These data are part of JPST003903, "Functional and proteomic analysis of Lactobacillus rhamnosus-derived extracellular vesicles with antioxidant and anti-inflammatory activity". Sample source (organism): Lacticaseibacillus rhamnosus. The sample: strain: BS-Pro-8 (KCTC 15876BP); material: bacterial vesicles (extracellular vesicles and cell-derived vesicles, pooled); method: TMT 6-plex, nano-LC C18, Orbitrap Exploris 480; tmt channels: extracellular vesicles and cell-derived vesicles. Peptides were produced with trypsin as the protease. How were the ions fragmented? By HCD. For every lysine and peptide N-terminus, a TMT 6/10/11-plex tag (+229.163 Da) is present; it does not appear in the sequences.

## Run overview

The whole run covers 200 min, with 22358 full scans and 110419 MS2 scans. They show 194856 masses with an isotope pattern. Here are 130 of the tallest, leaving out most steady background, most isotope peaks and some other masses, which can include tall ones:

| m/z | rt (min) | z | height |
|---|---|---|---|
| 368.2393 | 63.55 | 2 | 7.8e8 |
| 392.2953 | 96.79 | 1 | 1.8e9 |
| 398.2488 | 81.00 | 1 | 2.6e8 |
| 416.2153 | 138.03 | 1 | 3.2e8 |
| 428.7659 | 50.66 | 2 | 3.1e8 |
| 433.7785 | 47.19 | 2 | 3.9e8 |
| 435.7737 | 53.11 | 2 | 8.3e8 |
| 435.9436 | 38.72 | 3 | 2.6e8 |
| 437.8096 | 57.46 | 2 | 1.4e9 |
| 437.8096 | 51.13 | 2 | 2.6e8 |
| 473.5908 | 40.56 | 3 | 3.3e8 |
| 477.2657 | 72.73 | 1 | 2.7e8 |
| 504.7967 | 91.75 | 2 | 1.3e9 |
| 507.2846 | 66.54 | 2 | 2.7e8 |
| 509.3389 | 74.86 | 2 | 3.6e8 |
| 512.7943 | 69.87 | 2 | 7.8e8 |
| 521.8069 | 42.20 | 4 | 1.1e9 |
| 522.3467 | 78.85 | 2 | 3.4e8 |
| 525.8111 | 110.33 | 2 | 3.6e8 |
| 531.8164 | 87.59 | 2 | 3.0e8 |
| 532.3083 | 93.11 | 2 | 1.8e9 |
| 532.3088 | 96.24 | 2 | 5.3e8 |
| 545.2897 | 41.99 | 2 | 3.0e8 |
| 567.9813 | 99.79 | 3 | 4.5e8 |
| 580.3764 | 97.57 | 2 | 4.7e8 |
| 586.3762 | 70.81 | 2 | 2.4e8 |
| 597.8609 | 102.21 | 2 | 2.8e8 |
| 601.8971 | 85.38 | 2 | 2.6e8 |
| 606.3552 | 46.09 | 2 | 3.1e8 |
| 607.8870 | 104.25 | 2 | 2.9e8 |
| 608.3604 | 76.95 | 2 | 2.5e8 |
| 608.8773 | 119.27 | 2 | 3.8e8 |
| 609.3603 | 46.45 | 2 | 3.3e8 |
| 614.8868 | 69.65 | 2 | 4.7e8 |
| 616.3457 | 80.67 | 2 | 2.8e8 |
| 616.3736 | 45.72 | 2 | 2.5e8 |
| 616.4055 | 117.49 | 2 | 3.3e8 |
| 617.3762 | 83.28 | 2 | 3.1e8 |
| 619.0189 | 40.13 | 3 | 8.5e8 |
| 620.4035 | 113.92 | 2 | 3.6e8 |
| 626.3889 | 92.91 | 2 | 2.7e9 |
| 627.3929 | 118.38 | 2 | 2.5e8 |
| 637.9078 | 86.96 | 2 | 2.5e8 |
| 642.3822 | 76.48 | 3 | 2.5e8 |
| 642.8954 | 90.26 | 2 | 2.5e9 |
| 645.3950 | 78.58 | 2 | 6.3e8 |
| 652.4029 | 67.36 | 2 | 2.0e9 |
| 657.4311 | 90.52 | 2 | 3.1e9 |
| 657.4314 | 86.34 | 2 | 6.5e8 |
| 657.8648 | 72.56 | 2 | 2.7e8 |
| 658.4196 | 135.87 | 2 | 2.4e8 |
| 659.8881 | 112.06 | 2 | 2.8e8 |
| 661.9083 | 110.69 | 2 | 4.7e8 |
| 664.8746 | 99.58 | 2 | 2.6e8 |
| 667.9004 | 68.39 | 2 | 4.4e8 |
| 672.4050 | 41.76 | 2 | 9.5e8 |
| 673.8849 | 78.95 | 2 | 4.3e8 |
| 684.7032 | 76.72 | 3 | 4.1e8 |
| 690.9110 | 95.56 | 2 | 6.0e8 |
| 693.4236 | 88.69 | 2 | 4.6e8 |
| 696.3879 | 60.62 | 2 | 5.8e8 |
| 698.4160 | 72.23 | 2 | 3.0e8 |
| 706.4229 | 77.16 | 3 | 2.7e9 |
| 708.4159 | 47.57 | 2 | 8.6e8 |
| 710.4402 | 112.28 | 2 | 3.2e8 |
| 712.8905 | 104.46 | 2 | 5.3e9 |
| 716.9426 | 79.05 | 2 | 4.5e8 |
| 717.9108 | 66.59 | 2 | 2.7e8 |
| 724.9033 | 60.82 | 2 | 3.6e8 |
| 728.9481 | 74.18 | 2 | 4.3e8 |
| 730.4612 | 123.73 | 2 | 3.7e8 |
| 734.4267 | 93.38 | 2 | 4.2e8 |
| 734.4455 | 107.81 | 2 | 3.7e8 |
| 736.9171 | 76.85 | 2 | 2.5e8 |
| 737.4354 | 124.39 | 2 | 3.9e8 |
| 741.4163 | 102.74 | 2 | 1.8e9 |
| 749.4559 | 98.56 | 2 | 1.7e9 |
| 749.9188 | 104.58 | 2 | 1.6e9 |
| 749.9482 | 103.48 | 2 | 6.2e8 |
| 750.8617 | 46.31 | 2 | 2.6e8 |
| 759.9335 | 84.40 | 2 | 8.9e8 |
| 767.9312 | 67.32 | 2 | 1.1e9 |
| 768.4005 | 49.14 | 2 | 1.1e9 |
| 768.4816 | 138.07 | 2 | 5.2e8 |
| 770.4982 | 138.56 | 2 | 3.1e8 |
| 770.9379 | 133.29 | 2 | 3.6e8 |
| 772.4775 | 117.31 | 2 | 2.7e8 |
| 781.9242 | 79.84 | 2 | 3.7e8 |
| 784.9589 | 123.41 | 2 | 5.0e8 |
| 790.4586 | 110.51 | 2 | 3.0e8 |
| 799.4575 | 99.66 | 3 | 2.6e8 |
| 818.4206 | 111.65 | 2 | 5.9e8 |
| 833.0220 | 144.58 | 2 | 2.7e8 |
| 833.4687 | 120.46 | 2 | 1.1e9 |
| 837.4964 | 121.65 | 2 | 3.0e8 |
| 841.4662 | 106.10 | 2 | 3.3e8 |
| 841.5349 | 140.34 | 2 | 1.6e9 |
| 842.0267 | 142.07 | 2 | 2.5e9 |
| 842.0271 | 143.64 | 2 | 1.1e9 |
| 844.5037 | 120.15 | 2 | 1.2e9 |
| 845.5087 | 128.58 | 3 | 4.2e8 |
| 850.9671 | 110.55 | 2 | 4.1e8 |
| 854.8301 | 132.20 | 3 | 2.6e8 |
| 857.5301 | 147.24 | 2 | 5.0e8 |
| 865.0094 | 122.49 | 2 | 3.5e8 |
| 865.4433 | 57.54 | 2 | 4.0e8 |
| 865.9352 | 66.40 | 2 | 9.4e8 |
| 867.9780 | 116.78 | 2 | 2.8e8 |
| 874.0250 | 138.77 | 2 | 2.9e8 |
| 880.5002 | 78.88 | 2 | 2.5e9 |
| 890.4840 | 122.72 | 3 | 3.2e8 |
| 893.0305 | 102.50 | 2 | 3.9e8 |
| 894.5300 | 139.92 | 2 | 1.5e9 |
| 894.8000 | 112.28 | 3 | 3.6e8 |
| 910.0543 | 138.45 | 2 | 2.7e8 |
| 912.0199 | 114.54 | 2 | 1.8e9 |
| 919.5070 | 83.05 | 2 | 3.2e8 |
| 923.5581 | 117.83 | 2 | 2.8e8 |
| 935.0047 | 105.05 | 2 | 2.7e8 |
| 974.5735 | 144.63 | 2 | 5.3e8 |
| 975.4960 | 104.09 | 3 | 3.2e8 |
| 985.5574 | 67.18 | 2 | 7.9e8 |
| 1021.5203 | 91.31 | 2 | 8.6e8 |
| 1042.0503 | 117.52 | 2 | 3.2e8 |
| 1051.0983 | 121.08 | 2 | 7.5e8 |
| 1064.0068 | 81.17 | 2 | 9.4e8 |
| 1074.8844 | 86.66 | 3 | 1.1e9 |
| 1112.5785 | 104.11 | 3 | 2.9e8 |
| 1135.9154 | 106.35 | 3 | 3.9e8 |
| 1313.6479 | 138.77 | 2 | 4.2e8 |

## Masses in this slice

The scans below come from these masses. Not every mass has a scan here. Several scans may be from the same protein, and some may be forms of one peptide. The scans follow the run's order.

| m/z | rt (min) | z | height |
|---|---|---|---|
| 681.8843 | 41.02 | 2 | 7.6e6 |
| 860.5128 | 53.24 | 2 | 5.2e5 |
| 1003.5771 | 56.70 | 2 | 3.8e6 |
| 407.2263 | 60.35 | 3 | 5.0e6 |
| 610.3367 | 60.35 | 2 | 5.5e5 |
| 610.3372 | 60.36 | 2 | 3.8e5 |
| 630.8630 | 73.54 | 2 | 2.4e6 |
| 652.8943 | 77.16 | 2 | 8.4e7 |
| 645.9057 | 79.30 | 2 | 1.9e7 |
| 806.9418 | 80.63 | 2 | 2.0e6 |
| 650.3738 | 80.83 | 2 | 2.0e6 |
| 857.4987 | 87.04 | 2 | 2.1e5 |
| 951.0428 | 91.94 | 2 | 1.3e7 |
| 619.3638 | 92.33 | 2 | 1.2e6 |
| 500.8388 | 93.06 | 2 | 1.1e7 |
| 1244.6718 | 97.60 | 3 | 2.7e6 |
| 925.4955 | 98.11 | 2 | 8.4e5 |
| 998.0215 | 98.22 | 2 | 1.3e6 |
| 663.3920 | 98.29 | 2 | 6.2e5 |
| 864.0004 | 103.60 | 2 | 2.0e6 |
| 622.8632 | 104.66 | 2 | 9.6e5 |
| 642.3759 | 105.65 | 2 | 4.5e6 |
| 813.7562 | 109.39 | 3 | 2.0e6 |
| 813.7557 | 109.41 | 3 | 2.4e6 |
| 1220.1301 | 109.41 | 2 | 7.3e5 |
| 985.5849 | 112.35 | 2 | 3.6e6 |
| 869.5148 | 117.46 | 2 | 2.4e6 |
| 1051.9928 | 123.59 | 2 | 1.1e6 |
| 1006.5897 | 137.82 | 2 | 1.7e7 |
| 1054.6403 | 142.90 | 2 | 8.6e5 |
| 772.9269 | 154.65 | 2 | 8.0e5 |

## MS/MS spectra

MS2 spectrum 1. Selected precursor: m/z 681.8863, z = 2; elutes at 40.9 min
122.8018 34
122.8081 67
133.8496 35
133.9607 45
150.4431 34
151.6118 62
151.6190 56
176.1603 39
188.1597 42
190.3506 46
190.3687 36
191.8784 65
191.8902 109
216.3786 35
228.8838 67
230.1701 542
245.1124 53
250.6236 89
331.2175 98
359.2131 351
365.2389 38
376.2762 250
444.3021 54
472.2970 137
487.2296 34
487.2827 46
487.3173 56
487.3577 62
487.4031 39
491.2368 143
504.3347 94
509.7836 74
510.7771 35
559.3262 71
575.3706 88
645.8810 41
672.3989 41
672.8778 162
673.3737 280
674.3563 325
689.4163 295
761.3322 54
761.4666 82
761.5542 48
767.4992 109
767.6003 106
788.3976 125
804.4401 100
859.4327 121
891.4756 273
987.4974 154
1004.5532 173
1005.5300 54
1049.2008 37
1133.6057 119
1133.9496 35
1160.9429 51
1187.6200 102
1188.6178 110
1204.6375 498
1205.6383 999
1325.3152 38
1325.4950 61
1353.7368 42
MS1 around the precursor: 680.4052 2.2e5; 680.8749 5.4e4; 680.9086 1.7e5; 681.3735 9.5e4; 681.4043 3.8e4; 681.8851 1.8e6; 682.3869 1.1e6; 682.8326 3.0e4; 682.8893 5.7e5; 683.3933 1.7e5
Peptide: EISDNAQK [99%]
Peak labels:
tag ion: 230.1701
a1: 331.2175
b1: 359.2131
y1: 376.2762
a2: 444.3021
b2: 472.2970
y2: 504.3347
b3: 559.3262
y3: 575.3706
precursor-H2O 2+: 672.8778
precursor-NH3 2+: 673.3737
b4: 674.3563
y4: 689.4163
b5: 788.3976
y5: 804.4401
b6: 859.4327
y6: 891.4756
b7: 987.4974
y7: 1004.5532

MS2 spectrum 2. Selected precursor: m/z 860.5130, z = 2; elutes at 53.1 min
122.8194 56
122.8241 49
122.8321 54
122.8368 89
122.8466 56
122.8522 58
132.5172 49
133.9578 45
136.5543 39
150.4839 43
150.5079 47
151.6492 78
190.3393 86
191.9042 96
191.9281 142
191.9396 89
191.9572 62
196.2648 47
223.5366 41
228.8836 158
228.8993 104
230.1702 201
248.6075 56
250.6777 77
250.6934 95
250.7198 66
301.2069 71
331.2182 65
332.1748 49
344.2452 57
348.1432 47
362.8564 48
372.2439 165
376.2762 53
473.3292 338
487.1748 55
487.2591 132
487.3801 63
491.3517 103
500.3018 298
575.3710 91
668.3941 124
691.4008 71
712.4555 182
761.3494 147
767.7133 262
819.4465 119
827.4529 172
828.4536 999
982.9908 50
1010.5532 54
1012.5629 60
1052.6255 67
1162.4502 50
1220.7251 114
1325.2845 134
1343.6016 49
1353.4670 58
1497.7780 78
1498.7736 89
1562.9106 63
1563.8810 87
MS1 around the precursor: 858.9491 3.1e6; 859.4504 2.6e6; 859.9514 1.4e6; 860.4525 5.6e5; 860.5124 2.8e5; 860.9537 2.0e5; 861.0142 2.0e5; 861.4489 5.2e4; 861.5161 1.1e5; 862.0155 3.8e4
Peptide: AAQPAPAATPAAPK [99%]
Peak labels:
tag ion: 230.1702
b1: 301.2069
a2: 344.2452
b2: 372.2439
y1: 376.2762
y2: 473.3292
b3: 500.3018
b5: 668.3941
y5: 712.4555
y9: 1052.6255
y11: 1220.7251

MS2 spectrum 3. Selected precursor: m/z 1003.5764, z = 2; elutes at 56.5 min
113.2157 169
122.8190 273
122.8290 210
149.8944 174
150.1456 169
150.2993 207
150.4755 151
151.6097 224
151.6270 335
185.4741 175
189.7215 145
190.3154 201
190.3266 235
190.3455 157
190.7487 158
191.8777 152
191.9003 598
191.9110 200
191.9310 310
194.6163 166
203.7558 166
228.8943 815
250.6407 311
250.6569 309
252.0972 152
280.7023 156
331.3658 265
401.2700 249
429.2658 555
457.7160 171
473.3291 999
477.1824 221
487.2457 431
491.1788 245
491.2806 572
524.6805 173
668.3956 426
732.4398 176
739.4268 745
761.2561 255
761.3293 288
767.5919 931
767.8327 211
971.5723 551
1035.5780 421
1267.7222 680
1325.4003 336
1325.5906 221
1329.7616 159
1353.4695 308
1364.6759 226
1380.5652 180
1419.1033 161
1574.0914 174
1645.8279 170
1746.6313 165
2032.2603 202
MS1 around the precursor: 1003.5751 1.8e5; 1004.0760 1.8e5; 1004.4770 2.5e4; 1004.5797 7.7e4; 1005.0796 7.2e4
Peptide: AGAPAAAPAQPAATSAPK [90%]
Peak labels:
a3: 401.2700
b3: 429.2658
y2: 473.3291
b6: 668.3956
y5: 732.4398
b7: 739.4268
y8: 971.5723
b10: 1035.5780
y11: 1267.7222

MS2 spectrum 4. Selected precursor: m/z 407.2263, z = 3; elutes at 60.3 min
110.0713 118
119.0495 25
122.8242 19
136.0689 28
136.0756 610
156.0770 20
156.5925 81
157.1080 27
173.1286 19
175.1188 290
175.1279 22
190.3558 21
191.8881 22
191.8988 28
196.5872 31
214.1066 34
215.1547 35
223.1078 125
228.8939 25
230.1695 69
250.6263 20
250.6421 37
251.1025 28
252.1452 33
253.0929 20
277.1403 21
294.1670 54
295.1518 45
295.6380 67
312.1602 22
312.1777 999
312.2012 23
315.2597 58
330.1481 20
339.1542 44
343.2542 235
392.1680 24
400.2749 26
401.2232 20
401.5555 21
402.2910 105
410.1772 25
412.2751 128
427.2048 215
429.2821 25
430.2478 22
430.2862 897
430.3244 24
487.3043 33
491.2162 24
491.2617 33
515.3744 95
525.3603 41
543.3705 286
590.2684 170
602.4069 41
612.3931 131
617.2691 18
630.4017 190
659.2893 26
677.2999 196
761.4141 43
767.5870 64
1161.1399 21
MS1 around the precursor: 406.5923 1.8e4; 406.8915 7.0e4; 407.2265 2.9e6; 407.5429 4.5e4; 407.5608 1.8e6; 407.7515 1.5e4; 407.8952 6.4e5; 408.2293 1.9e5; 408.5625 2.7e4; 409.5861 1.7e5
Peptide: LSLSYDHR [99%]
Peak labels:
Imm-H: 110.0713
Imm-Y: 136.0756
y2 2+: 156.5925
y1-H2O: 157.1080
y1: 175.1188
y3 2+: 214.1066
internal SY-CO: 223.1078
tag ion: 230.1695
internal SY: 251.1025
internal DH: 253.0929
y2-H2O: 294.1670
y2-NH3: 295.1518
y4 2+: 295.6380
y2: 312.1777
a1: 315.2597
y5-H2O 2+: 330.1481
y5 2+: 339.1542
b1: 343.2542
precursor-H2O 3+: 401.2232
precursor-H2O 3+ 13C: 401.5555
a2: 402.2910
y3-NH3: 410.1772
b2-H2O: 412.2751
y3: 427.2048
b2: 430.2862
a3: 515.3744
b3-H2O: 525.3603
b3: 543.3705
y4: 590.2684
a4: 602.4069
b4-H2O: 612.3931
b4: 630.4017
y5-H2O: 659.2893
y5: 677.2999

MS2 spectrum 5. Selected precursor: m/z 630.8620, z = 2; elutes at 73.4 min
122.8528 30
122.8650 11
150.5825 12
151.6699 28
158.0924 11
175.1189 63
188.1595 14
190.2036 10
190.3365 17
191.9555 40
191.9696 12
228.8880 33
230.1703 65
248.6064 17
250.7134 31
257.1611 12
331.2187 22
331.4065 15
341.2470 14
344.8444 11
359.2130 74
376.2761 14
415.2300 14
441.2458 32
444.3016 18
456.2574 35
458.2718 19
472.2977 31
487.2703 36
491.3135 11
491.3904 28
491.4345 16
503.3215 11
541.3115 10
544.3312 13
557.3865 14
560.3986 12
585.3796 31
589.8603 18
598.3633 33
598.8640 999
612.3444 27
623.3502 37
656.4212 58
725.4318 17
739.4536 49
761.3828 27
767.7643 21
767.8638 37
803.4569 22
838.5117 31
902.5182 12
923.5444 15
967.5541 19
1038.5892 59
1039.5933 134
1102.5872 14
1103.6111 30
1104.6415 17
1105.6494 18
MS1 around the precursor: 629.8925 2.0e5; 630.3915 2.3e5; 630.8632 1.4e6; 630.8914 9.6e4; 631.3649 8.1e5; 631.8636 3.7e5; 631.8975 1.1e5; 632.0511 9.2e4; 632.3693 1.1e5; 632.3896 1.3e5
Peptide: EILAM[+15.9949]PSVR [99%]
Peak labels:
y1-NH3: 158.0924
y1: 175.1189
tag ion: 230.1703
y2-NH3: 257.1611
a1: 331.2187
b1: 359.2130
y4-NH3: 441.2458
a2: 444.3016
y4: 458.2718
b2: 472.2977
y5-CH4SO: 541.3115
a3: 557.3865
b3: 585.3796
precursor-CH4SO 2+: 598.8640
y6-CH4SO: 612.3444
b4: 656.4212
y7-CH4SO: 725.4318
b5-CH4SO: 739.4536
b5: 803.4569
y8-CH4SO: 838.5117
y8: 902.5182
b7-CH4SO: 923.5444

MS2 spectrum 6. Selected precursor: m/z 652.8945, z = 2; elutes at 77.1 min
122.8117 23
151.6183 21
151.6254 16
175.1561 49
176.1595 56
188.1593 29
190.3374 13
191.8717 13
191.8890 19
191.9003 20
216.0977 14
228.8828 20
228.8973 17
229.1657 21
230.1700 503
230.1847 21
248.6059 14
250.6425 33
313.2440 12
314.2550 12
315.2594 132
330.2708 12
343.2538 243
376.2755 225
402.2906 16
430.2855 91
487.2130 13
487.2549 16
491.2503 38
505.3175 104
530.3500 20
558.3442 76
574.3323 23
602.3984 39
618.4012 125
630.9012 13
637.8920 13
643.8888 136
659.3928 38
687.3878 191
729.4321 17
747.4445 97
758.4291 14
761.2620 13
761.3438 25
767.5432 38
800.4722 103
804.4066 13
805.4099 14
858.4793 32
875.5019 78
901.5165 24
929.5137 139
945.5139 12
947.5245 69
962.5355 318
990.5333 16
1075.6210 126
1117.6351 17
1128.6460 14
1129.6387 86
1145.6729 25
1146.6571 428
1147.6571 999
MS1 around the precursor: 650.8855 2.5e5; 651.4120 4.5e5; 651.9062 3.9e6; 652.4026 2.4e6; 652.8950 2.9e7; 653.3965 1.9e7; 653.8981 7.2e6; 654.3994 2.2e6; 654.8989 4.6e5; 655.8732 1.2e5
Peptide: LSQELEK [99%]
Peak labels:
internal SQ: 216.0977
tag ion: 230.1700
a1: 315.2594
b1: 343.2538
y1: 376.2755
a2: 402.2906
b2: 430.2855
y2: 505.3175
a3: 530.3500
b3: 558.3442
y3: 618.4012
precursor-H2O 2+: 643.8888
a4: 659.3928
b4: 687.3878
y4-H2O: 729.4321
y4: 747.4445
b5: 800.4722
y5-NH3: 858.4793
y5: 875.5019
a6: 901.5165
b6: 929.5137
y6-NH3: 945.5139
y6: 962.5355

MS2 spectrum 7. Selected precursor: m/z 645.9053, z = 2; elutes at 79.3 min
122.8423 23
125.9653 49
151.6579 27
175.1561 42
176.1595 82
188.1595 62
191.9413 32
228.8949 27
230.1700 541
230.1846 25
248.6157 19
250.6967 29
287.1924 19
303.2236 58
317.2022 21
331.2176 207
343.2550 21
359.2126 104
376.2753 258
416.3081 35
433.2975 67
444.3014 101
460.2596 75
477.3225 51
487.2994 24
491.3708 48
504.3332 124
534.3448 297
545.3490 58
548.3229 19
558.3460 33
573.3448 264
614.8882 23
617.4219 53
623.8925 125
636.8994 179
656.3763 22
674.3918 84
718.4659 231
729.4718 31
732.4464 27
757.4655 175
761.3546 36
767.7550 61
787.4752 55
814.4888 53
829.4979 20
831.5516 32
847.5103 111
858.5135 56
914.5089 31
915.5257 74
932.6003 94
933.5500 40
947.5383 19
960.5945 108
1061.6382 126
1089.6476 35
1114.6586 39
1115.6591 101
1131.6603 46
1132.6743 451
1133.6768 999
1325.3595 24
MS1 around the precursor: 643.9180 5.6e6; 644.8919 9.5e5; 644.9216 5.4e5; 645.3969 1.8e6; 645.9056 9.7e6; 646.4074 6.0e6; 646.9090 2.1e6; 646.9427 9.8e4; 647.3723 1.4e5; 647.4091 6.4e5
Peptide: ETITIAGK [99%]
Peak labels:
tag ion: 230.1700
a1: 331.2176
b1: 359.2126
y1: 376.2753
y2: 433.2975
b2: 460.2596
y3: 504.3332
a3: 545.3490
b3: 573.3448
y4: 617.4219
precursor-H2O 2+: 636.8994
b4-H2O: 656.3763
b4: 674.3918
y5: 718.4659
b5: 787.4752
y6: 831.5516
b6: 858.5135
y7: 932.6003

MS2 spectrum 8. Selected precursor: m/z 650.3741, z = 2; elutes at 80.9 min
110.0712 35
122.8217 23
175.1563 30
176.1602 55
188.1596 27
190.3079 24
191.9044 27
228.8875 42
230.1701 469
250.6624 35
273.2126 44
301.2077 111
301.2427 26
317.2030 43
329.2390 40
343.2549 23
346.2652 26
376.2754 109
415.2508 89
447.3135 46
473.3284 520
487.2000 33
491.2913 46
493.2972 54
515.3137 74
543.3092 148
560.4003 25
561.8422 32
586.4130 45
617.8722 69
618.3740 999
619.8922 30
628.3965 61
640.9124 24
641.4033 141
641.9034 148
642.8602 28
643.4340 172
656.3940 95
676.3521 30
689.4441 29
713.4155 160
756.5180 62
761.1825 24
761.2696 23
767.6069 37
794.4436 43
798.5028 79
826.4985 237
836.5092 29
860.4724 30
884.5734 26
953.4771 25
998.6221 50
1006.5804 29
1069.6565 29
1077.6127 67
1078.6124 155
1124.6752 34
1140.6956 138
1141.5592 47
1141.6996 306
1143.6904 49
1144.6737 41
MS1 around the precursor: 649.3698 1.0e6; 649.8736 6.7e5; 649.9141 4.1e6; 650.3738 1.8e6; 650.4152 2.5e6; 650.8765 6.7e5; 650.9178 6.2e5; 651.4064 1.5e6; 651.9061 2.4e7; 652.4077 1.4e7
Peptide: SM[+15.9949]FEIAK [90%]
Peak labels:
tag ion: 230.1701
b1: 317.2030
y1: 376.2754
y2: 447.3135
y3: 560.4003
precursor-CH4SO 2+: 618.3740
b4-CH4SO: 676.3521
y4: 689.4441
y5: 836.5092
b6-CH4SO: 860.4724
Likely interfering peptide: ANQLGLPK (2+, m/z 649.91): b2 415.2508, y2 473.3284, b3 543.3092, y3 586.4130, y4 643.4340, b4 656.3940, b5 713.4155, y5 756.5180, b6 826.4985, y6 884.5734, y7 998.6221

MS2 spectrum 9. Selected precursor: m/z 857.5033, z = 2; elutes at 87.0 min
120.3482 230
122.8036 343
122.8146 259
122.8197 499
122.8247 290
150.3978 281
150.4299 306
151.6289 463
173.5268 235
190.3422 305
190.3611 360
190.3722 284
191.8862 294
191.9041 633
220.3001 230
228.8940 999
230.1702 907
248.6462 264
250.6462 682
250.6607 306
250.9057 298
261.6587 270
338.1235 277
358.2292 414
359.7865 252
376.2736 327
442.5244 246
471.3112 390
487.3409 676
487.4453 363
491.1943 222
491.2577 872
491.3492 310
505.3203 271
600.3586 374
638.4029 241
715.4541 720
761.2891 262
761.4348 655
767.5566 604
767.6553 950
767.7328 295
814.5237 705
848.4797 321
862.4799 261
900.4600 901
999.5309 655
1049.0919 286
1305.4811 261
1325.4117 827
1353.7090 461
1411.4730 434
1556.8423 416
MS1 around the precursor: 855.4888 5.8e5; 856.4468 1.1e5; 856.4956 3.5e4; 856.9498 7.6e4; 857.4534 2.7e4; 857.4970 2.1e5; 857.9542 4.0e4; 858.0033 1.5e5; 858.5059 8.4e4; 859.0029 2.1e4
Peptide: QLEQGDVPLEK [90%]
Peak labels:
tag ion: 230.1702
b1: 358.2292
y1: 376.2736
b2: 471.3112
y2: 505.3203
b3: 600.3586
y4: 715.4541
y5: 814.5237
precursor-H2O 2+: 848.4797
b6: 900.4600
b7: 999.5309

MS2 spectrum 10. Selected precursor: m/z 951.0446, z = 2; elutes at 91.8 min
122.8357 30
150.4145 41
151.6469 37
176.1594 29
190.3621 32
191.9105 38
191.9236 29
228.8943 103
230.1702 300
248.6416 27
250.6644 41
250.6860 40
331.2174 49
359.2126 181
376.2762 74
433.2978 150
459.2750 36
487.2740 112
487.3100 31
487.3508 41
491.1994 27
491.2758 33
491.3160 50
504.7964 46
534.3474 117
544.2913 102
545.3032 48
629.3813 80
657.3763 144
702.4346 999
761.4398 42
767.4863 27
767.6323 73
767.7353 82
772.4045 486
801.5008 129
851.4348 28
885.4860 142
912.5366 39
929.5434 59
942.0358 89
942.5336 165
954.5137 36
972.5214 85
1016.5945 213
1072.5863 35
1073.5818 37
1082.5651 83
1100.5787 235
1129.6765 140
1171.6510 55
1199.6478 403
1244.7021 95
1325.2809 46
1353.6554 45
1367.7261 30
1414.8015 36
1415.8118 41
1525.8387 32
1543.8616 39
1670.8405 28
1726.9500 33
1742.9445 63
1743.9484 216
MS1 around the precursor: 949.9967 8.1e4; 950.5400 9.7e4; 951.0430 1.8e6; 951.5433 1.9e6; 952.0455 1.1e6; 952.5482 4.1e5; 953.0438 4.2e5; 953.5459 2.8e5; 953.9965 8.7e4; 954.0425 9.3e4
Peptide: EQGIDISQVPATGK [99%]
Peak labels:
tag ion: 230.1702
a1: 331.2174
b1: 359.2126
y1: 376.2762
y2: 433.2978
a2: 459.2750
b2: 487.2740
y3: 534.3474
b3: 544.2913
a4: 629.3813
b4: 657.3763
y5: 702.4346
b5: 772.4045
y6: 801.5008
b6: 885.4860
y7-NH3: 912.5366
precursor-H2O 2+: 942.0358
precursor-NH3 2+: 942.5336
b7-H2O: 954.5137
b7: 972.5214
y8: 1016.5945
a8: 1072.5863
a8 13C: 1073.5818
b8-H2O: 1082.5651
b8: 1100.5787
y9: 1129.6765
a9: 1171.6510
b9: 1199.6478
y10: 1244.7021
b11: 1367.7261
y12: 1414.8015
y12 13C: 1415.8118
y13-NH3: 1525.8387

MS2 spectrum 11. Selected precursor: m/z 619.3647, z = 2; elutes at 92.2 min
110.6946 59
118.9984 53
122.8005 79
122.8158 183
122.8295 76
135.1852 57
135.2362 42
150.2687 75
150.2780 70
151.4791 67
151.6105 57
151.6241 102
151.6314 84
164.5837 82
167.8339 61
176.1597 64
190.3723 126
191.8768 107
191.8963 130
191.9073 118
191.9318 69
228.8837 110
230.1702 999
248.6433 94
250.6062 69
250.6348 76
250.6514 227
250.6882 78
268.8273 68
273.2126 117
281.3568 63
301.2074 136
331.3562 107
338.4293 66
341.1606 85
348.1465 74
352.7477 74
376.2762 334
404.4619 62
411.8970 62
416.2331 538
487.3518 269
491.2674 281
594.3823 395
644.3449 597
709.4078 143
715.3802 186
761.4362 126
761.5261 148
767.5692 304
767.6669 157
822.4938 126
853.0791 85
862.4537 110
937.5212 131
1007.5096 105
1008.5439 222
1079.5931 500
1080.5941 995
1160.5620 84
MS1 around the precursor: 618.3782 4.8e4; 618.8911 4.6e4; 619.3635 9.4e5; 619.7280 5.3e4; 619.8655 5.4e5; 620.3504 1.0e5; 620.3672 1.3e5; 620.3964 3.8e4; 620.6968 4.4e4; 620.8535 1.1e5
Peptide: ADIDAFK [99%]
Peak labels:
tag ion: 230.1702
a1: 273.2126
b1: 301.2074
y1: 376.2762
b2: 416.2331
y3: 594.3823
b4: 644.3449
y4: 709.4078
b5: 715.3802
y5: 822.4938
b6: 862.4537
y6: 937.5212

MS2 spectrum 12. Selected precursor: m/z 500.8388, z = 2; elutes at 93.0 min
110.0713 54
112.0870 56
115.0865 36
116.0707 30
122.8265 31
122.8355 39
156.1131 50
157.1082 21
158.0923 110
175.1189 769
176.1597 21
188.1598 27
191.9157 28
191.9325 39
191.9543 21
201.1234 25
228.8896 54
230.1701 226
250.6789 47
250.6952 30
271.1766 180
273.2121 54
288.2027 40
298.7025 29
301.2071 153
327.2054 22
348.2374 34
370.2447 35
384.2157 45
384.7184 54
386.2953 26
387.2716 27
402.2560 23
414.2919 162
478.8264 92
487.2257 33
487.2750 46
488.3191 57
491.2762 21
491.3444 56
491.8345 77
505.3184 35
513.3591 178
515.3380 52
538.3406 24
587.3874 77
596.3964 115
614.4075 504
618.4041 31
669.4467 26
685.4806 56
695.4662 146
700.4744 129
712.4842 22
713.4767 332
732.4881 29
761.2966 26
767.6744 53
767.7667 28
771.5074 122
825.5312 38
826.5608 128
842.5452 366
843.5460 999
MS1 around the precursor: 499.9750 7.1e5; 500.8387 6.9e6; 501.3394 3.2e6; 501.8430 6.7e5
Peptide: ALVTVLR [99%]
Peak labels:
Imm-R-NH3: 112.0870
y1-H2O: 157.1082
y1-NH3: 158.0923
y1: 175.1189
internal VT: 201.1234
tag ion: 230.1701
y2-NH3: 271.1766
a1: 273.2121
y2: 288.2027
b1: 301.2071
y3-NH3: 370.2447
a2: 386.2953
y3: 387.2716
b2: 414.2919
y4: 488.3191
precursor-H2O 2+: 491.8345
b3: 513.3591
y5: 587.3874
b4-H2O: 596.3964
b4: 614.4075
a5: 685.4806
b5-H2O: 695.4662
y6: 700.4744
b5: 713.4767
b6: 826.5608

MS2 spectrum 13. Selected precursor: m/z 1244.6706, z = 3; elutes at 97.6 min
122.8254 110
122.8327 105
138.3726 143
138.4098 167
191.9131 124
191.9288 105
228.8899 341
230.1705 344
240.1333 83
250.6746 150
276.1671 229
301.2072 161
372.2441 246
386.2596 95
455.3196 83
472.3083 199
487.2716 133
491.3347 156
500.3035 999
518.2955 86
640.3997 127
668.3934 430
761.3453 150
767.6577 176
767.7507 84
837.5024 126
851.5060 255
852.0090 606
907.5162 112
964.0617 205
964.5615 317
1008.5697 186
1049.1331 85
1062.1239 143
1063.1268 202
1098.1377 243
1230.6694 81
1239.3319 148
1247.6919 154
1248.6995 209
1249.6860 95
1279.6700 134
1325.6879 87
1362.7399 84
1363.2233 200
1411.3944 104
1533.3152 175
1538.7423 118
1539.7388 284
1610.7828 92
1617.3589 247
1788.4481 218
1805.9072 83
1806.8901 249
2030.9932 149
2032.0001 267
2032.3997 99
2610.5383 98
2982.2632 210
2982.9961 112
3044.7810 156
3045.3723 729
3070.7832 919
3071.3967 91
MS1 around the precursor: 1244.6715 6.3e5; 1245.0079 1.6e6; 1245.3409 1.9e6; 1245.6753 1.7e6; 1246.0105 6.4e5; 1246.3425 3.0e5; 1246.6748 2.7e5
Against scan 2, this peptide measures about 2011.98 Da heavier. Recurring here: that scan's b1, b2, b3 and b5.
Peptide: AAQPAPAATPAAPKPQPVAPYVSTGSEAELETR [90%]
Peak labels:
tag ion: 230.1705
internal APA: 240.1333
y2: 276.1671
b1: 301.2072
b2: 372.2441
a3: 472.3083
b3: 500.3035
y4: 518.2955
a5: 640.3997
b5: 668.3934
b14 2+: 851.5060
b8: 907.5162
b16 2+: 964.0617
b16 2+ 13C: 964.5615
b9: 1008.5697
b18 2+: 1062.1239
b12-NH3: 1230.6694
b12: 1247.6919
b12 13C: 1248.6995
y14: 1538.7423
y17: 1805.9072
y19: 2030.9932
y19 13C: 2032.0001

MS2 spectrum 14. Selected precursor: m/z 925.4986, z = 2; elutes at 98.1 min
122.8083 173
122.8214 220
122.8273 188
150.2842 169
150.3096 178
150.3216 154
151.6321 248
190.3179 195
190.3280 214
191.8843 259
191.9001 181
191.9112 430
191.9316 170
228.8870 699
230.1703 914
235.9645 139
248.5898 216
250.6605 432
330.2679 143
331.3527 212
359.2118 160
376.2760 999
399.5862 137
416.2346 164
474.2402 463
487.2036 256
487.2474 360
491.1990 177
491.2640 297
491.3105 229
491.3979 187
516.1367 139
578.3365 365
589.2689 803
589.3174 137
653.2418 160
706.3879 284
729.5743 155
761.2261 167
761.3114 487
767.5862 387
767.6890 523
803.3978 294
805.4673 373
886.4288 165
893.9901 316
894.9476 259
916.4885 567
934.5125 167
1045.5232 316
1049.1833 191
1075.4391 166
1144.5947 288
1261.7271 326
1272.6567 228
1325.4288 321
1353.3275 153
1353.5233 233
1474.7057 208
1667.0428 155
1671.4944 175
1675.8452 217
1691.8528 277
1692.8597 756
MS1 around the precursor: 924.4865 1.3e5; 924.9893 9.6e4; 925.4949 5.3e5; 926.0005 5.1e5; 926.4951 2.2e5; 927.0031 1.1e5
Peptide: EDDTLLEVQSDK [99%]
Peak labels:
tag ion: 230.1703
b1: 359.2118
y1: 376.2760
b2: 474.2402
y2: 491.3105
y3: 578.3365
b3: 589.2689
y4: 706.3879
b5: 803.3978
y5: 805.4673
b6: 916.4885
y6: 934.5125
b7: 1045.5232
b8: 1144.5947
y9: 1261.7271
b9: 1272.6567
b11: 1474.7057

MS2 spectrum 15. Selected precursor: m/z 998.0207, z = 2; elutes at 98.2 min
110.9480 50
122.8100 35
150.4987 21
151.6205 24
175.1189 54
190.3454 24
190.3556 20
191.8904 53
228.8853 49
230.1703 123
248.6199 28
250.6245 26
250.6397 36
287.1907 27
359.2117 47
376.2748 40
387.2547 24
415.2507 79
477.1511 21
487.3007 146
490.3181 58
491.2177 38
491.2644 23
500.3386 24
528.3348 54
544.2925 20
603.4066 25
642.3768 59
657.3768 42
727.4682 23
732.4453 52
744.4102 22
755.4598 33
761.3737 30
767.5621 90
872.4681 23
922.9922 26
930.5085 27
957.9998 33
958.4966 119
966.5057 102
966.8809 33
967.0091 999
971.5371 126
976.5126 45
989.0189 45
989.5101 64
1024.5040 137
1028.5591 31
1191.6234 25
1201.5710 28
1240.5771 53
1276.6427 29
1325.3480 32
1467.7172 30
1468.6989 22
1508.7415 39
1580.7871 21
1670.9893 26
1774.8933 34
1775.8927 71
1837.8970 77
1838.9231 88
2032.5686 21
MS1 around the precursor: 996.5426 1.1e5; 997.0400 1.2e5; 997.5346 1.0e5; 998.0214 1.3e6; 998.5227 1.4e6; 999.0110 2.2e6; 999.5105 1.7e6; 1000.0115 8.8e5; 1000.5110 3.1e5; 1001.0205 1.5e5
Peptide: GQINLTDGYTTDAQLR [99%]
Peak labels:
y1: 175.1189
tag ion: 230.1703
b1: 287.1907
a2: 387.2547
b2: 415.2507
y4: 487.3007
a3: 500.3386
b3: 528.3348
b4: 642.3768
a5: 727.4682
b5: 755.4598
b7: 971.5371
precursor-H2O 2+: 989.0189
precursor-NH3 2+: 989.5101
y9: 1024.5040
b8: 1028.5591
b9: 1191.6234
y11: 1240.5771
y13: 1467.7172
b12: 1508.7415
y14: 1580.7871
Likely interfering peptide: EQGLSQMM[+15.9949]DELNK (2+, m/z 999.01): y1 376.2748, y2 490.3181, b3 544.2925, y3 603.4066, b4 657.3768, y4 732.4453, b5 744.4102, b6 872.4681

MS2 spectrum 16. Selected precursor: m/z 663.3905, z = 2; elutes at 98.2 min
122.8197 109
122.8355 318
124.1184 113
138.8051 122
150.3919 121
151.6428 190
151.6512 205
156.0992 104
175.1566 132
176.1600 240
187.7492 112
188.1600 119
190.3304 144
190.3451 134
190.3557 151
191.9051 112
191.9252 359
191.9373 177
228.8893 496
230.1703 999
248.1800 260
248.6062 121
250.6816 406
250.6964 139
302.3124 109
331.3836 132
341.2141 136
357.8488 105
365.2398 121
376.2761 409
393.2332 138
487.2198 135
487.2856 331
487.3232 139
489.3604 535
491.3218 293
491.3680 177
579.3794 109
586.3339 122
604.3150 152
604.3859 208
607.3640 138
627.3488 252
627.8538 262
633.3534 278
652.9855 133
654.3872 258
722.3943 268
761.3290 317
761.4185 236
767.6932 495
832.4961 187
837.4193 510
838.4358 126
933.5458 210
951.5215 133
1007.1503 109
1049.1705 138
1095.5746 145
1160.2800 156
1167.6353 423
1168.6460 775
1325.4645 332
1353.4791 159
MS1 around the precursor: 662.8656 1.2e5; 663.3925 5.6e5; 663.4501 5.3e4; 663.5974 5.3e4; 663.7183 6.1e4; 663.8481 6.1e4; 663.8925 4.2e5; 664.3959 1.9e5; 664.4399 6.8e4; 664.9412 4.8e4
Peptide: YTIDDLK [99%]
Peak labels:
tag ion: 230.1703
a1: 365.2398
y1: 376.2761
b1: 393.2332
y2: 489.3604
y3: 604.3859
b3: 607.3640
precursor-H2O 2+: 654.3872
b4: 722.3943
y5: 832.4961
b5: 837.4193
y6: 933.5458

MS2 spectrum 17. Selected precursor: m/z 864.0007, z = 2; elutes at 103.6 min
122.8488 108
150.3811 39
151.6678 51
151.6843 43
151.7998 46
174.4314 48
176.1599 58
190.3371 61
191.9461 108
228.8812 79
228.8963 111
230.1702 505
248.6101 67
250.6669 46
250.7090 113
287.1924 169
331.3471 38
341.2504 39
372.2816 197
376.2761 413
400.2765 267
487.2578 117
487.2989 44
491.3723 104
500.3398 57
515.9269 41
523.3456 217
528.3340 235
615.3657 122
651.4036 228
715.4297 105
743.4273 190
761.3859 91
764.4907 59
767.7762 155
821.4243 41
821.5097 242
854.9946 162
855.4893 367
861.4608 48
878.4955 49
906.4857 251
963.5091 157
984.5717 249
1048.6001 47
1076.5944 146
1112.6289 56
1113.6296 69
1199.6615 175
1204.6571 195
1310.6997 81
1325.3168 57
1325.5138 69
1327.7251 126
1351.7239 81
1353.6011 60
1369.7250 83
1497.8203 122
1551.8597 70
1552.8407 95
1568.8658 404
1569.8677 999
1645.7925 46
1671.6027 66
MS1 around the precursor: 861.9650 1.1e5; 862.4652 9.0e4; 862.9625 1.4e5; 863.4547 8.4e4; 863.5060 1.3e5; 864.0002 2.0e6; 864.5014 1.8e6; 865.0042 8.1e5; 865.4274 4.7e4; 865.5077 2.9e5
Peptide: GIQSQYGLQFK [99%]
Peak labels:
tag ion: 230.1702
b1: 287.1924
a2: 372.2816
y1: 376.2761
b2: 400.2765
a3: 500.3398
y2: 523.3456
b3: 528.3340
b4: 615.3657
y3: 651.4036
a5: 715.4297
b5: 743.4273
y4: 764.4907
y5: 821.5097
precursor-H2O 2+: 854.9946
precursor-NH3 2+: 855.4893
a6: 878.4955
b6: 906.4857
b7: 963.5091
y6: 984.5717
a8: 1048.6001
b8: 1076.5944
y7: 1112.6289
y7 13C: 1113.6296
y8: 1199.6615
b9: 1204.6571
y9-NH3: 1310.6997
y9: 1327.7251
b10: 1351.7239

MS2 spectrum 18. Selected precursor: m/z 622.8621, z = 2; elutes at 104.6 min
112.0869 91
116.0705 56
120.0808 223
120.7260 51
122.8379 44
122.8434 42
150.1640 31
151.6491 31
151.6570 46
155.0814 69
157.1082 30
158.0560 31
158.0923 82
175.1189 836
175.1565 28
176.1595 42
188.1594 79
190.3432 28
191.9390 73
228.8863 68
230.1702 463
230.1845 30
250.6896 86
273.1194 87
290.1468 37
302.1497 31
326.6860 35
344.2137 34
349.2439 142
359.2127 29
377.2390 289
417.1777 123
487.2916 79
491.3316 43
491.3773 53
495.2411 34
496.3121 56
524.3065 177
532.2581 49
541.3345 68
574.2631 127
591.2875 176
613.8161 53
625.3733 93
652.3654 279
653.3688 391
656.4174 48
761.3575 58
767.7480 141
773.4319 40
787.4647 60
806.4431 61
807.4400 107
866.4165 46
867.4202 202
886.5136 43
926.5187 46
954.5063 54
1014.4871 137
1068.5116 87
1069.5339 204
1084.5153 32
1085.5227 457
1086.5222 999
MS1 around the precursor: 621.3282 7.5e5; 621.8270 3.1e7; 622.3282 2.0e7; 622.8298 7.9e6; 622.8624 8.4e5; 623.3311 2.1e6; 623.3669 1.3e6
Relative to scan 5, this peptide measures about 16.00 Da lighter. The peaks in common include that scan's b1, b4 and y1. Moved by the same mass: scan 5's b5 to 787.4647, y8 to 886.5136.
Peptide: EILAMPSVR [90%]
Peak labels:
Imm-R-NH3: 112.0869
y1-H2O: 157.1082
y1-NH3: 158.0923
y1: 175.1189
tag ion: 230.1702
b1: 359.2127
b4: 656.4174
y7: 773.4319
b5: 787.4647
y8: 886.5136

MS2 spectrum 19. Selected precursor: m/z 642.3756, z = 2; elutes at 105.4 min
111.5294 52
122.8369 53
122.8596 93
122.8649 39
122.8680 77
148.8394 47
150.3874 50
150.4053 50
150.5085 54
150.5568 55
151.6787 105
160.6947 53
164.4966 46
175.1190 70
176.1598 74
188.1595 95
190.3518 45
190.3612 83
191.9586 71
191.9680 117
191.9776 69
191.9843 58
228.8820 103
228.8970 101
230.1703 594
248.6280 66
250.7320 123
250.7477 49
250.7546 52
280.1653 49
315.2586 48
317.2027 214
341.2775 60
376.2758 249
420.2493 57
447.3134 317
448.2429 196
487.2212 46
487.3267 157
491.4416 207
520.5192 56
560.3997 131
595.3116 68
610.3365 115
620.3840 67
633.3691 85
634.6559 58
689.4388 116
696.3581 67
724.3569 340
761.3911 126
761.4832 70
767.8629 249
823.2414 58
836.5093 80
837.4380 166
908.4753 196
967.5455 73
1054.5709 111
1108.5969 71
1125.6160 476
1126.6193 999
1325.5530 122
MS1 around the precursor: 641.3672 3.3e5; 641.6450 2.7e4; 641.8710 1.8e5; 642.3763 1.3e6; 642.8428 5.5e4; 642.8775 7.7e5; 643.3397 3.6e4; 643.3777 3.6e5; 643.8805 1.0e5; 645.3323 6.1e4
Compared with scan 8, the neutral mass is about 16.00 Da lighter. Recurring here: scan 8's b1, y1, y2, y3, y4 and y5.
Peptide: SMFEIAK [99%]
Peak labels:
tag ion: 230.1703
b1: 317.2027
y1: 376.2758
a2: 420.2493
y2: 447.3134
b2: 448.2429
y3: 560.3997
b3: 595.3116
precursor-H2O 2+: 633.3691
y4: 689.4388
a4: 696.3581
b4: 724.3569
y5: 836.5093
b5: 837.4380
b6: 908.4753
y6: 967.5455

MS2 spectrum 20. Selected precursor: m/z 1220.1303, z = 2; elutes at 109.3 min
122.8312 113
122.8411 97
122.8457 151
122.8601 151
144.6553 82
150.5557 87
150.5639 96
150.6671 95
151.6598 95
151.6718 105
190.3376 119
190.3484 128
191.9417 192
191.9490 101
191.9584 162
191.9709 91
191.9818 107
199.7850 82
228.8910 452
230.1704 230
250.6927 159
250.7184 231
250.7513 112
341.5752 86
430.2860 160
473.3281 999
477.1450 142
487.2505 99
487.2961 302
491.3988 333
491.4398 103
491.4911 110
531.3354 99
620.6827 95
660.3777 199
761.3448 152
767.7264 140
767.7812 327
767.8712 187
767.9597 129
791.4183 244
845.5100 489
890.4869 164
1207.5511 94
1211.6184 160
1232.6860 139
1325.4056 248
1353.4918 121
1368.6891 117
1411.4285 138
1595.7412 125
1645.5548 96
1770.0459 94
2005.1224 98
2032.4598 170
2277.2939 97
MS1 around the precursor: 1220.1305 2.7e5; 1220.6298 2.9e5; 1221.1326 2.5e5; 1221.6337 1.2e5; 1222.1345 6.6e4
Peptide: TVTEMVSDDGTTQPFQPK [90%]
Peak labels:
tag ion: 230.1704
b2: 430.2860
y2: 473.3281
b3: 531.3354
b4: 660.3777
b5: 791.4183
y5: 845.5100
b6: 890.4869
precursor-NH3 2+: 1211.6184
y9: 1232.6860

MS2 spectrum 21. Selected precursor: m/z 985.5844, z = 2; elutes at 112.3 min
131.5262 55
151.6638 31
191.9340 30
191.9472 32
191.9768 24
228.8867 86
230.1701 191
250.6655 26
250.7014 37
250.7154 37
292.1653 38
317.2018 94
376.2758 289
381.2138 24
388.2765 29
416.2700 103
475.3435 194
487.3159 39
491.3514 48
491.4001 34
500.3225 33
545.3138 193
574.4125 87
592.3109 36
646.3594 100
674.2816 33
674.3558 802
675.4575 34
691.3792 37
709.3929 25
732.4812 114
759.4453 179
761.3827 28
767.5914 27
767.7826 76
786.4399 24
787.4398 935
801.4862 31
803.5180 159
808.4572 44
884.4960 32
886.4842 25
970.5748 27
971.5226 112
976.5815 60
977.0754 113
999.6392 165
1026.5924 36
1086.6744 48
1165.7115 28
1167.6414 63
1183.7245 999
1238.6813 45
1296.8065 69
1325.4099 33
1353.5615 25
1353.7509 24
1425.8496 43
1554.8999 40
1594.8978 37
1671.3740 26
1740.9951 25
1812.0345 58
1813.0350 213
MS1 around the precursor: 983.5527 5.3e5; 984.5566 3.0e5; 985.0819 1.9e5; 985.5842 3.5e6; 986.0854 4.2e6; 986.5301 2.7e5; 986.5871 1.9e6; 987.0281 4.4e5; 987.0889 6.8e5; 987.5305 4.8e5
Peptide: SVEEIPSPVAGTVVK [99%]
Peak labels:
tag ion: 230.1701
b1: 317.2018
y1: 376.2758
internal PSPV: 381.2138
a2: 388.2765
b2: 416.2700
y2: 475.3435
y8 2+: 500.3225
b3: 545.3138
y3: 574.4125
a4: 646.3594
b4: 674.3558
y4: 675.4575
y5: 732.4812
a5: 759.4453
b5: 787.4398
y6: 803.5180
b6: 884.4960
b7: 971.5226
precursor-H2O 2+: 976.5815
precursor-NH3 2+: 977.0754
y8: 999.6392
y9: 1086.6744
y10-H2O: 1165.7115
b9: 1167.6414
y10: 1183.7245
b10: 1238.6813
y11: 1296.8065
y12: 1425.8496
y13: 1554.8999
b14: 1594.8978

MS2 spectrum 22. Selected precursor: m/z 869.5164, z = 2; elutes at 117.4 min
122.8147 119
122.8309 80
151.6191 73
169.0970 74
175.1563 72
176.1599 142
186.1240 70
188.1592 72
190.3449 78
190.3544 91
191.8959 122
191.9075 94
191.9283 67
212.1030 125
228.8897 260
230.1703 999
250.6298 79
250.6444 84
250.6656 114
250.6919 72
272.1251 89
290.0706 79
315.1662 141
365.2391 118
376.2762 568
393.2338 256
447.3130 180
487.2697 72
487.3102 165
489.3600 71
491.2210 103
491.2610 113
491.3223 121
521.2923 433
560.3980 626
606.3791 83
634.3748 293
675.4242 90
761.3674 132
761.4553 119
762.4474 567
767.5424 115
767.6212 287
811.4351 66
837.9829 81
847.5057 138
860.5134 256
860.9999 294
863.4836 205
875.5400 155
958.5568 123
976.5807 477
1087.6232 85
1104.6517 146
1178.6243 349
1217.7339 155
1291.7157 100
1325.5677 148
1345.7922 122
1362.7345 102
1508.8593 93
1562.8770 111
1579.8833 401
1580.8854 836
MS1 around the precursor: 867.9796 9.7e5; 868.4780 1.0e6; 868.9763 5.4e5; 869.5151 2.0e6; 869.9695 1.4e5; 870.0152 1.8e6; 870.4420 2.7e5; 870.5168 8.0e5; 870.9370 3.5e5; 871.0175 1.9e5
Peptide: YQLQTISDLAK [99%]
Peak labels:
tag ion: 230.1703
a1: 365.2391
y1: 376.2762
b1: 393.2338
y2: 447.3130
b2: 521.2923
y3: 560.3980
a3: 606.3791
b3: 634.3748
y4: 675.4242
precursor-H2O 2+: 860.5134
precursor-NH3 2+: 860.9999
b5: 863.4836
y6: 875.5400
b6-H2O: 958.5568
y8-NH3: 1087.6232
y8: 1104.6517
b8: 1178.6243
y9: 1217.7339
b9: 1291.7157
y10: 1345.7922

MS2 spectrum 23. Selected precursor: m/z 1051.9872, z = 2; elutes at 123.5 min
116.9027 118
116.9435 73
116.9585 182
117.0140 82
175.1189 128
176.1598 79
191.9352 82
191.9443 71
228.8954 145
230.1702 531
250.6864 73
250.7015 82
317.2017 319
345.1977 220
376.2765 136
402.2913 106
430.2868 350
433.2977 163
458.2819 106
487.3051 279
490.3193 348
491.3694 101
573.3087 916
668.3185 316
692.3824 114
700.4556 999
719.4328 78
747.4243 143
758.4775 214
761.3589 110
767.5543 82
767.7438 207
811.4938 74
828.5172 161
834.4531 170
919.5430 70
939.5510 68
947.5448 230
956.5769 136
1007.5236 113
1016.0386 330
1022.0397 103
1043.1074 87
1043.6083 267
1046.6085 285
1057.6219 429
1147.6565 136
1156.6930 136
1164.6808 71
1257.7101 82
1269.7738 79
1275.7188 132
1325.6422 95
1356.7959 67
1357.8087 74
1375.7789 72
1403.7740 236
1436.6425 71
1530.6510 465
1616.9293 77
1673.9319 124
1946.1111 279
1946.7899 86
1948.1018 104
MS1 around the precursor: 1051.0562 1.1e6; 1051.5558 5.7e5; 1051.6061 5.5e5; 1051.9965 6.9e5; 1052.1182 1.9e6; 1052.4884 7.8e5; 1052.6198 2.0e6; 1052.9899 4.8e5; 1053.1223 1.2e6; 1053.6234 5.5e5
Peptide: DIDPSYEEAADAFGMSR [90%]
Peak labels:
y1: 175.1189
tag ion: 230.1702
a1: 317.2017
b1: 345.1977
a2: 430.2868
b2: 458.2819
b3: 573.3087
y6: 668.3185
y14: 1530.6510
Likely interfering peptide: SIGPYSLVTQQPLGGK (2+, m/z 1052.12): y1 376.2765, y2 433.2977, b3 487.3051, y3 490.3193, y5 700.4556, b5 747.4243, y6 828.5172, b6 834.4531, b7 947.5448, y7 956.5769, b8 1046.6085, y8 1057.6219, b9 1147.6565, y9 1156.6930, y10 1269.7738, b10 1275.7188, b11 1403.7740, y13 1616.9293

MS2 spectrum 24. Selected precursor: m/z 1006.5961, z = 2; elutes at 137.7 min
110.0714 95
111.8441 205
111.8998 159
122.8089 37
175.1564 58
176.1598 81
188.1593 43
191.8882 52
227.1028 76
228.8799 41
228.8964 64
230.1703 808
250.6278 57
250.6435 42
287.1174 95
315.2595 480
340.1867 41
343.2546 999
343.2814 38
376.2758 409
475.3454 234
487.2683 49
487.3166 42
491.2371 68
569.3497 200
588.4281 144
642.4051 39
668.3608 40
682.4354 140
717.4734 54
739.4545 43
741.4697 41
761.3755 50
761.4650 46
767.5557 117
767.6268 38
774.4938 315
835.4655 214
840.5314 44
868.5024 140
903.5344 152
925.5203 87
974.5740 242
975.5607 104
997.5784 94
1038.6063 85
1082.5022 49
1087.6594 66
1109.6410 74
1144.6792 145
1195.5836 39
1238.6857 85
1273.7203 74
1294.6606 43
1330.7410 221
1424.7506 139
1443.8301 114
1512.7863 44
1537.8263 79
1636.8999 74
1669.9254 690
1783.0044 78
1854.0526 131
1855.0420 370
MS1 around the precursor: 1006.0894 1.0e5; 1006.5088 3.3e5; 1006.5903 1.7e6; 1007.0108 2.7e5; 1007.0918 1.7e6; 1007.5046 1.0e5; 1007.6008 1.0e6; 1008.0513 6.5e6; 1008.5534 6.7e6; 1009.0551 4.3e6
Peptide: LPELGEGLAEGEIVK [90%]
Peak labels:
internal PE: 227.1028
tag ion: 230.1703
a1: 315.2595
internal PEL: 340.1867
b1: 343.2546
y1: 376.2758
y2: 475.3454
b3: 569.3497
y3: 588.4281
b4: 682.4354
y4: 717.4734
b5: 739.4545
y5: 774.4938
y14 2+: 835.4655
b6: 868.5024
y6: 903.5344
b7: 925.5203
y7: 974.5740
precursor-H2O 2+: 997.5784
b8: 1038.6063
y8: 1087.6594
b9: 1109.6410
y9: 1144.6792
b10: 1238.6857
y10: 1273.7203
y11: 1330.7410
b12: 1424.7506
y12: 1443.8301
b13: 1537.8263
b14: 1636.8999
y14: 1669.9254

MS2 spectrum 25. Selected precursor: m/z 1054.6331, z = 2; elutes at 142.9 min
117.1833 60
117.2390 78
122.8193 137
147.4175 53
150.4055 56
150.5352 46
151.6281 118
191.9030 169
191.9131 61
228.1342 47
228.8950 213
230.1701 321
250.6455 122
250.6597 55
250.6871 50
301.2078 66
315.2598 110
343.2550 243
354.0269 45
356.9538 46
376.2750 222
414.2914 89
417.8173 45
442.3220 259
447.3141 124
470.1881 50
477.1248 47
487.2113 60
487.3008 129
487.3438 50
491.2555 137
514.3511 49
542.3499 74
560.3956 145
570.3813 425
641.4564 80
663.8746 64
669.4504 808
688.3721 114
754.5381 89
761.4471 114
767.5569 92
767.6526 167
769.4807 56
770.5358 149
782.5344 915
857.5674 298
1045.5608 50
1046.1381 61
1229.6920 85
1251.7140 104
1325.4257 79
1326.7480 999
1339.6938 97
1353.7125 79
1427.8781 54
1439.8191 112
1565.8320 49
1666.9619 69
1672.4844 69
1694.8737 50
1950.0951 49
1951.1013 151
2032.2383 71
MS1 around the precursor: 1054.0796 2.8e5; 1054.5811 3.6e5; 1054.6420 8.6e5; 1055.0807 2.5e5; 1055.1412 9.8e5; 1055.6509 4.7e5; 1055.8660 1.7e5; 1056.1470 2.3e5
Peptide: LVQVIPGAEDSPLLAK [90%]
Peak labels:
internal VQ: 228.1342
tag ion: 230.1701
a1: 315.2598
b1: 343.2550
y1: 376.2750
b2: 442.3220
y2: 447.3141
internal PGAED: 470.1881
y3: 560.3956
b3: 570.3813
a4: 641.4564
y11 2+: 663.8746
b4: 669.4504
a5: 754.5381
y13-NH3 2+: 761.4471
y5: 770.5358
b5: 782.5344
y6: 857.5674
precursor-NH3 2+: 1046.1381
y10: 1229.6920
b10: 1251.7140
y11: 1326.7480
y12: 1439.8191
y14: 1666.9619

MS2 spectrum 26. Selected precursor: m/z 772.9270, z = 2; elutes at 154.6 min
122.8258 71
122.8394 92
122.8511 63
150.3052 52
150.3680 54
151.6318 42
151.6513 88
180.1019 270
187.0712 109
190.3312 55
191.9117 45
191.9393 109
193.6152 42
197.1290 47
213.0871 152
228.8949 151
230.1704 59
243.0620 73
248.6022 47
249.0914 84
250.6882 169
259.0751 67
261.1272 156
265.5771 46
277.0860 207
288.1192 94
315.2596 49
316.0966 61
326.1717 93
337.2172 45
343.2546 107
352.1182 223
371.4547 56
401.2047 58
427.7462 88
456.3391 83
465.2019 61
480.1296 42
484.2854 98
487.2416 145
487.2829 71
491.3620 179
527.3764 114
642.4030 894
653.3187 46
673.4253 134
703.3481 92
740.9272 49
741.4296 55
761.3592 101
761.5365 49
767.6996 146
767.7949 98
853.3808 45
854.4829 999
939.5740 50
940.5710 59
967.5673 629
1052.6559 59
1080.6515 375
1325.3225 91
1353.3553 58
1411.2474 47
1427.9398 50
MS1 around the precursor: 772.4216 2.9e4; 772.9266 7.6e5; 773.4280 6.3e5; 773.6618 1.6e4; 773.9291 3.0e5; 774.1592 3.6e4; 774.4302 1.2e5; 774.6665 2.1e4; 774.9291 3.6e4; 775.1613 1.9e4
Peptide: LLADPDLLLM[+15.9949]EG [99%]
Peak labels:
y2-H2O: 187.0712
internal DP: 213.0871
tag ion: 230.1704
internal M[+15.9949]E-CO: 249.0914
internal M[+15.9949]E-H2O: 259.0751
internal LM[+15.9949]: 261.1272
internal M[+15.9949]E: 277.0860
y3-CH4SO: 288.1192
a1: 315.2596
internal PDL: 326.1717
b1: 343.2546
y3: 352.1182
y4-CH4SO: 401.2047
b2: 456.3391
y4: 465.2019
b3: 527.3764
b4: 642.4030
precursor-CH4SO 2+: 740.9272
precursor-CH4SO 2+ 13C: 741.4296
b6: 854.4829
a7: 939.5740
a7 13C: 940.5710
b7: 967.5673
a8: 1052.6559
b8: 1080.6515

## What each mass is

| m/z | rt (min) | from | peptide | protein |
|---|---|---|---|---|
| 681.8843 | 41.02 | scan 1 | EISDNAQK | Dihydrolipoamide acetyltransferase component of pyruvate dehydrogenase complex (A0AAP8J313) |
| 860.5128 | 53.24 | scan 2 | AAQPAPAATPAAPK | Dihydrolipoamide acetyltransferase component of pyruvate dehydrogenase complex (A0AAP8J313) |
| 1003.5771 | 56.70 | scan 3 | AGAPAAAPAQPAATSAPK | Dihydrolipoamide acetyltransferase component of pyruvate dehydrogenase complex (A0AAP8J313) |
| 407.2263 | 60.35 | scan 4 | LSLSYDHR | Dihydrolipoamide acetyltransferase component of pyruvate dehydrogenase complex (A0AAP8J313) |
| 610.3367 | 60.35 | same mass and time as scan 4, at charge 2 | LSLSYDHR | Dihydrolipoamide acetyltransferase component of pyruvate dehydrogenase complex (A0AAP8J313) |
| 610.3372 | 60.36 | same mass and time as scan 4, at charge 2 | LSLSYDHR | Dihydrolipoamide acetyltransferase component of pyruvate dehydrogenase complex (A0AAP8J313) |
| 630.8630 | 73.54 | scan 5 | EILAM[+15.9949]PSVR | Dihydrolipoamide acetyltransferase component of pyruvate dehydrogenase complex (A0AAP8J313) |
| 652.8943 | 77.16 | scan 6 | LSQELEK | xseB |
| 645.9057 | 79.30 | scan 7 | ETITIAGK | Glycine/betaine ABC transporter permease (A0AAX0JYM7) |
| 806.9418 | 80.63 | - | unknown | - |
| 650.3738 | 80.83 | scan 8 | SM[+15.9949]FEIAK | Dihydrolipoamide acetyltransferase component of pyruvate dehydrogenase complex (A0AAP8J313) |
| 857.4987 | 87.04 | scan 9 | QLEQGDVPLEK | xseB |
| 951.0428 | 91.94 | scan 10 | EQGIDISQVPATGK | Dihydrolipoamide acetyltransferase component of pyruvate dehydrogenase complex (A0AAP8J313) |
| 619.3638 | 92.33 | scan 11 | ADIDAFK | Dihydrolipoamide acetyltransferase component of pyruvate dehydrogenase complex (A0AAP8J313) |
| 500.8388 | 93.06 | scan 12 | ALVTVLR | Dihydrolipoamide acetyltransferase component of pyruvate dehydrogenase complex (A0AAP8J313) |
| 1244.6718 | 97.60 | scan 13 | AAQPAPAATPAAPKPQPVAPYVSTGSEAELETR | Dihydrolipoamide acetyltransferase component of pyruvate dehydrogenase complex (A0AAP8J313) |
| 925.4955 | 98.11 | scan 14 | EDDTLLEVQSDK | Dihydrolipoamide acetyltransferase component of pyruvate dehydrogenase complex (A0AAP8J313) |
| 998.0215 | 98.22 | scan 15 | GQINLTDGYTTDAQLR | Glycine/betaine ABC transporter permease (A0AAX0JYM7) |
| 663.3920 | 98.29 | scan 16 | YTIDDLK | DUF2252 domain-containing protein (A0AAP8LX45) |
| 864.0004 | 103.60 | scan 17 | GIQSQYGLQFK | Glycine/betaine ABC transporter permease (A0AAX0JYM7) |
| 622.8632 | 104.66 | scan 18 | EILAMPSVR | Dihydrolipoamide acetyltransferase component of pyruvate dehydrogenase complex (A0AAP8J313) |
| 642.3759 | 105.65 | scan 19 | SMFEIAK | Dihydrolipoamide acetyltransferase component of pyruvate dehydrogenase complex (A0AAP8J313) |
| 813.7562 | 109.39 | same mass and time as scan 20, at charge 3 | TVTEMVSDDGTTQPFQPK | xseB |
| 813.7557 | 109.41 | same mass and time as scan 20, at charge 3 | TVTEMVSDDGTTQPFQPK | xseB |
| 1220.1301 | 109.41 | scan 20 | TVTEMVSDDGTTQPFQPK | xseB |
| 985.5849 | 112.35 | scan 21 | SVEEIPSPVAGTVVK | Dihydrolipoamide acetyltransferase component of pyruvate dehydrogenase complex (A0AAP8J313) |
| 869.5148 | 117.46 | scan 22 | YQLQTISDLAK | Glycine/betaine ABC transporter permease (A0AAX0JYM7) |
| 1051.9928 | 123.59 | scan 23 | DIDPSYEEAADAFGMSR | Glycine/betaine ABC transporter permease (A0AAX0JYM7) |
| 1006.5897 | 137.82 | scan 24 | LPELGEGLAEGEIVK | Dihydrolipoamide acetyltransferase component of pyruvate dehydrogenase complex (A0AAP8J313) |
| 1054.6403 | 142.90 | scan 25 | LVQVIPGAEDSPLLAK | DUF2252 domain-containing protein (A0AAP8LX45) |
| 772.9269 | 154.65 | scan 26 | LLADPDLLLM[+15.9949]EG | Dihydrolipoamide acetyltransferase component of pyruvate dehydrogenase complex (A0AAP8J313) |

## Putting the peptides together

- Scans 1, 2, 3, 4, 5, 8, 10, 11, 12, 13, 14, 18, 19, 21, 24 and 26: 14 peptides of Dihydrolipoamide acetyltransferase component of pyruvate dehydrogenase complex (CYJ91_02675, A0AAP8J313). These scans cover residues 7-21, 32-43, 149-163, 227-235, 240-253, 260-317, 379-385, 431-445, 511-518 and 535-546 of its 546 residues.
- Scans 6, 9 and 20: 3 peptides of Exodeoxyribonuclease 7 small subunit (xseB, A0A2A5L762). These scans cover residues 19-29, 40-46 and 54-71 of its 75 residues.
- Scans 7, 15, 17, 22 and 23: 5 peptides of Glycine/betaine ABC transporter permease (BWR10_12765, A0AAX0JYM7). These scans cover residues 106-122, 234-241, 355-365, 387-397 and 413-428 of its 510 residues.
- Scans 16 and 25: 2 peptides of DUF2252 domain-containing protein (CYJ91_03820, A0AAP8LX45). These scans cover residues 19-25 and 199-214 of its 458 residues.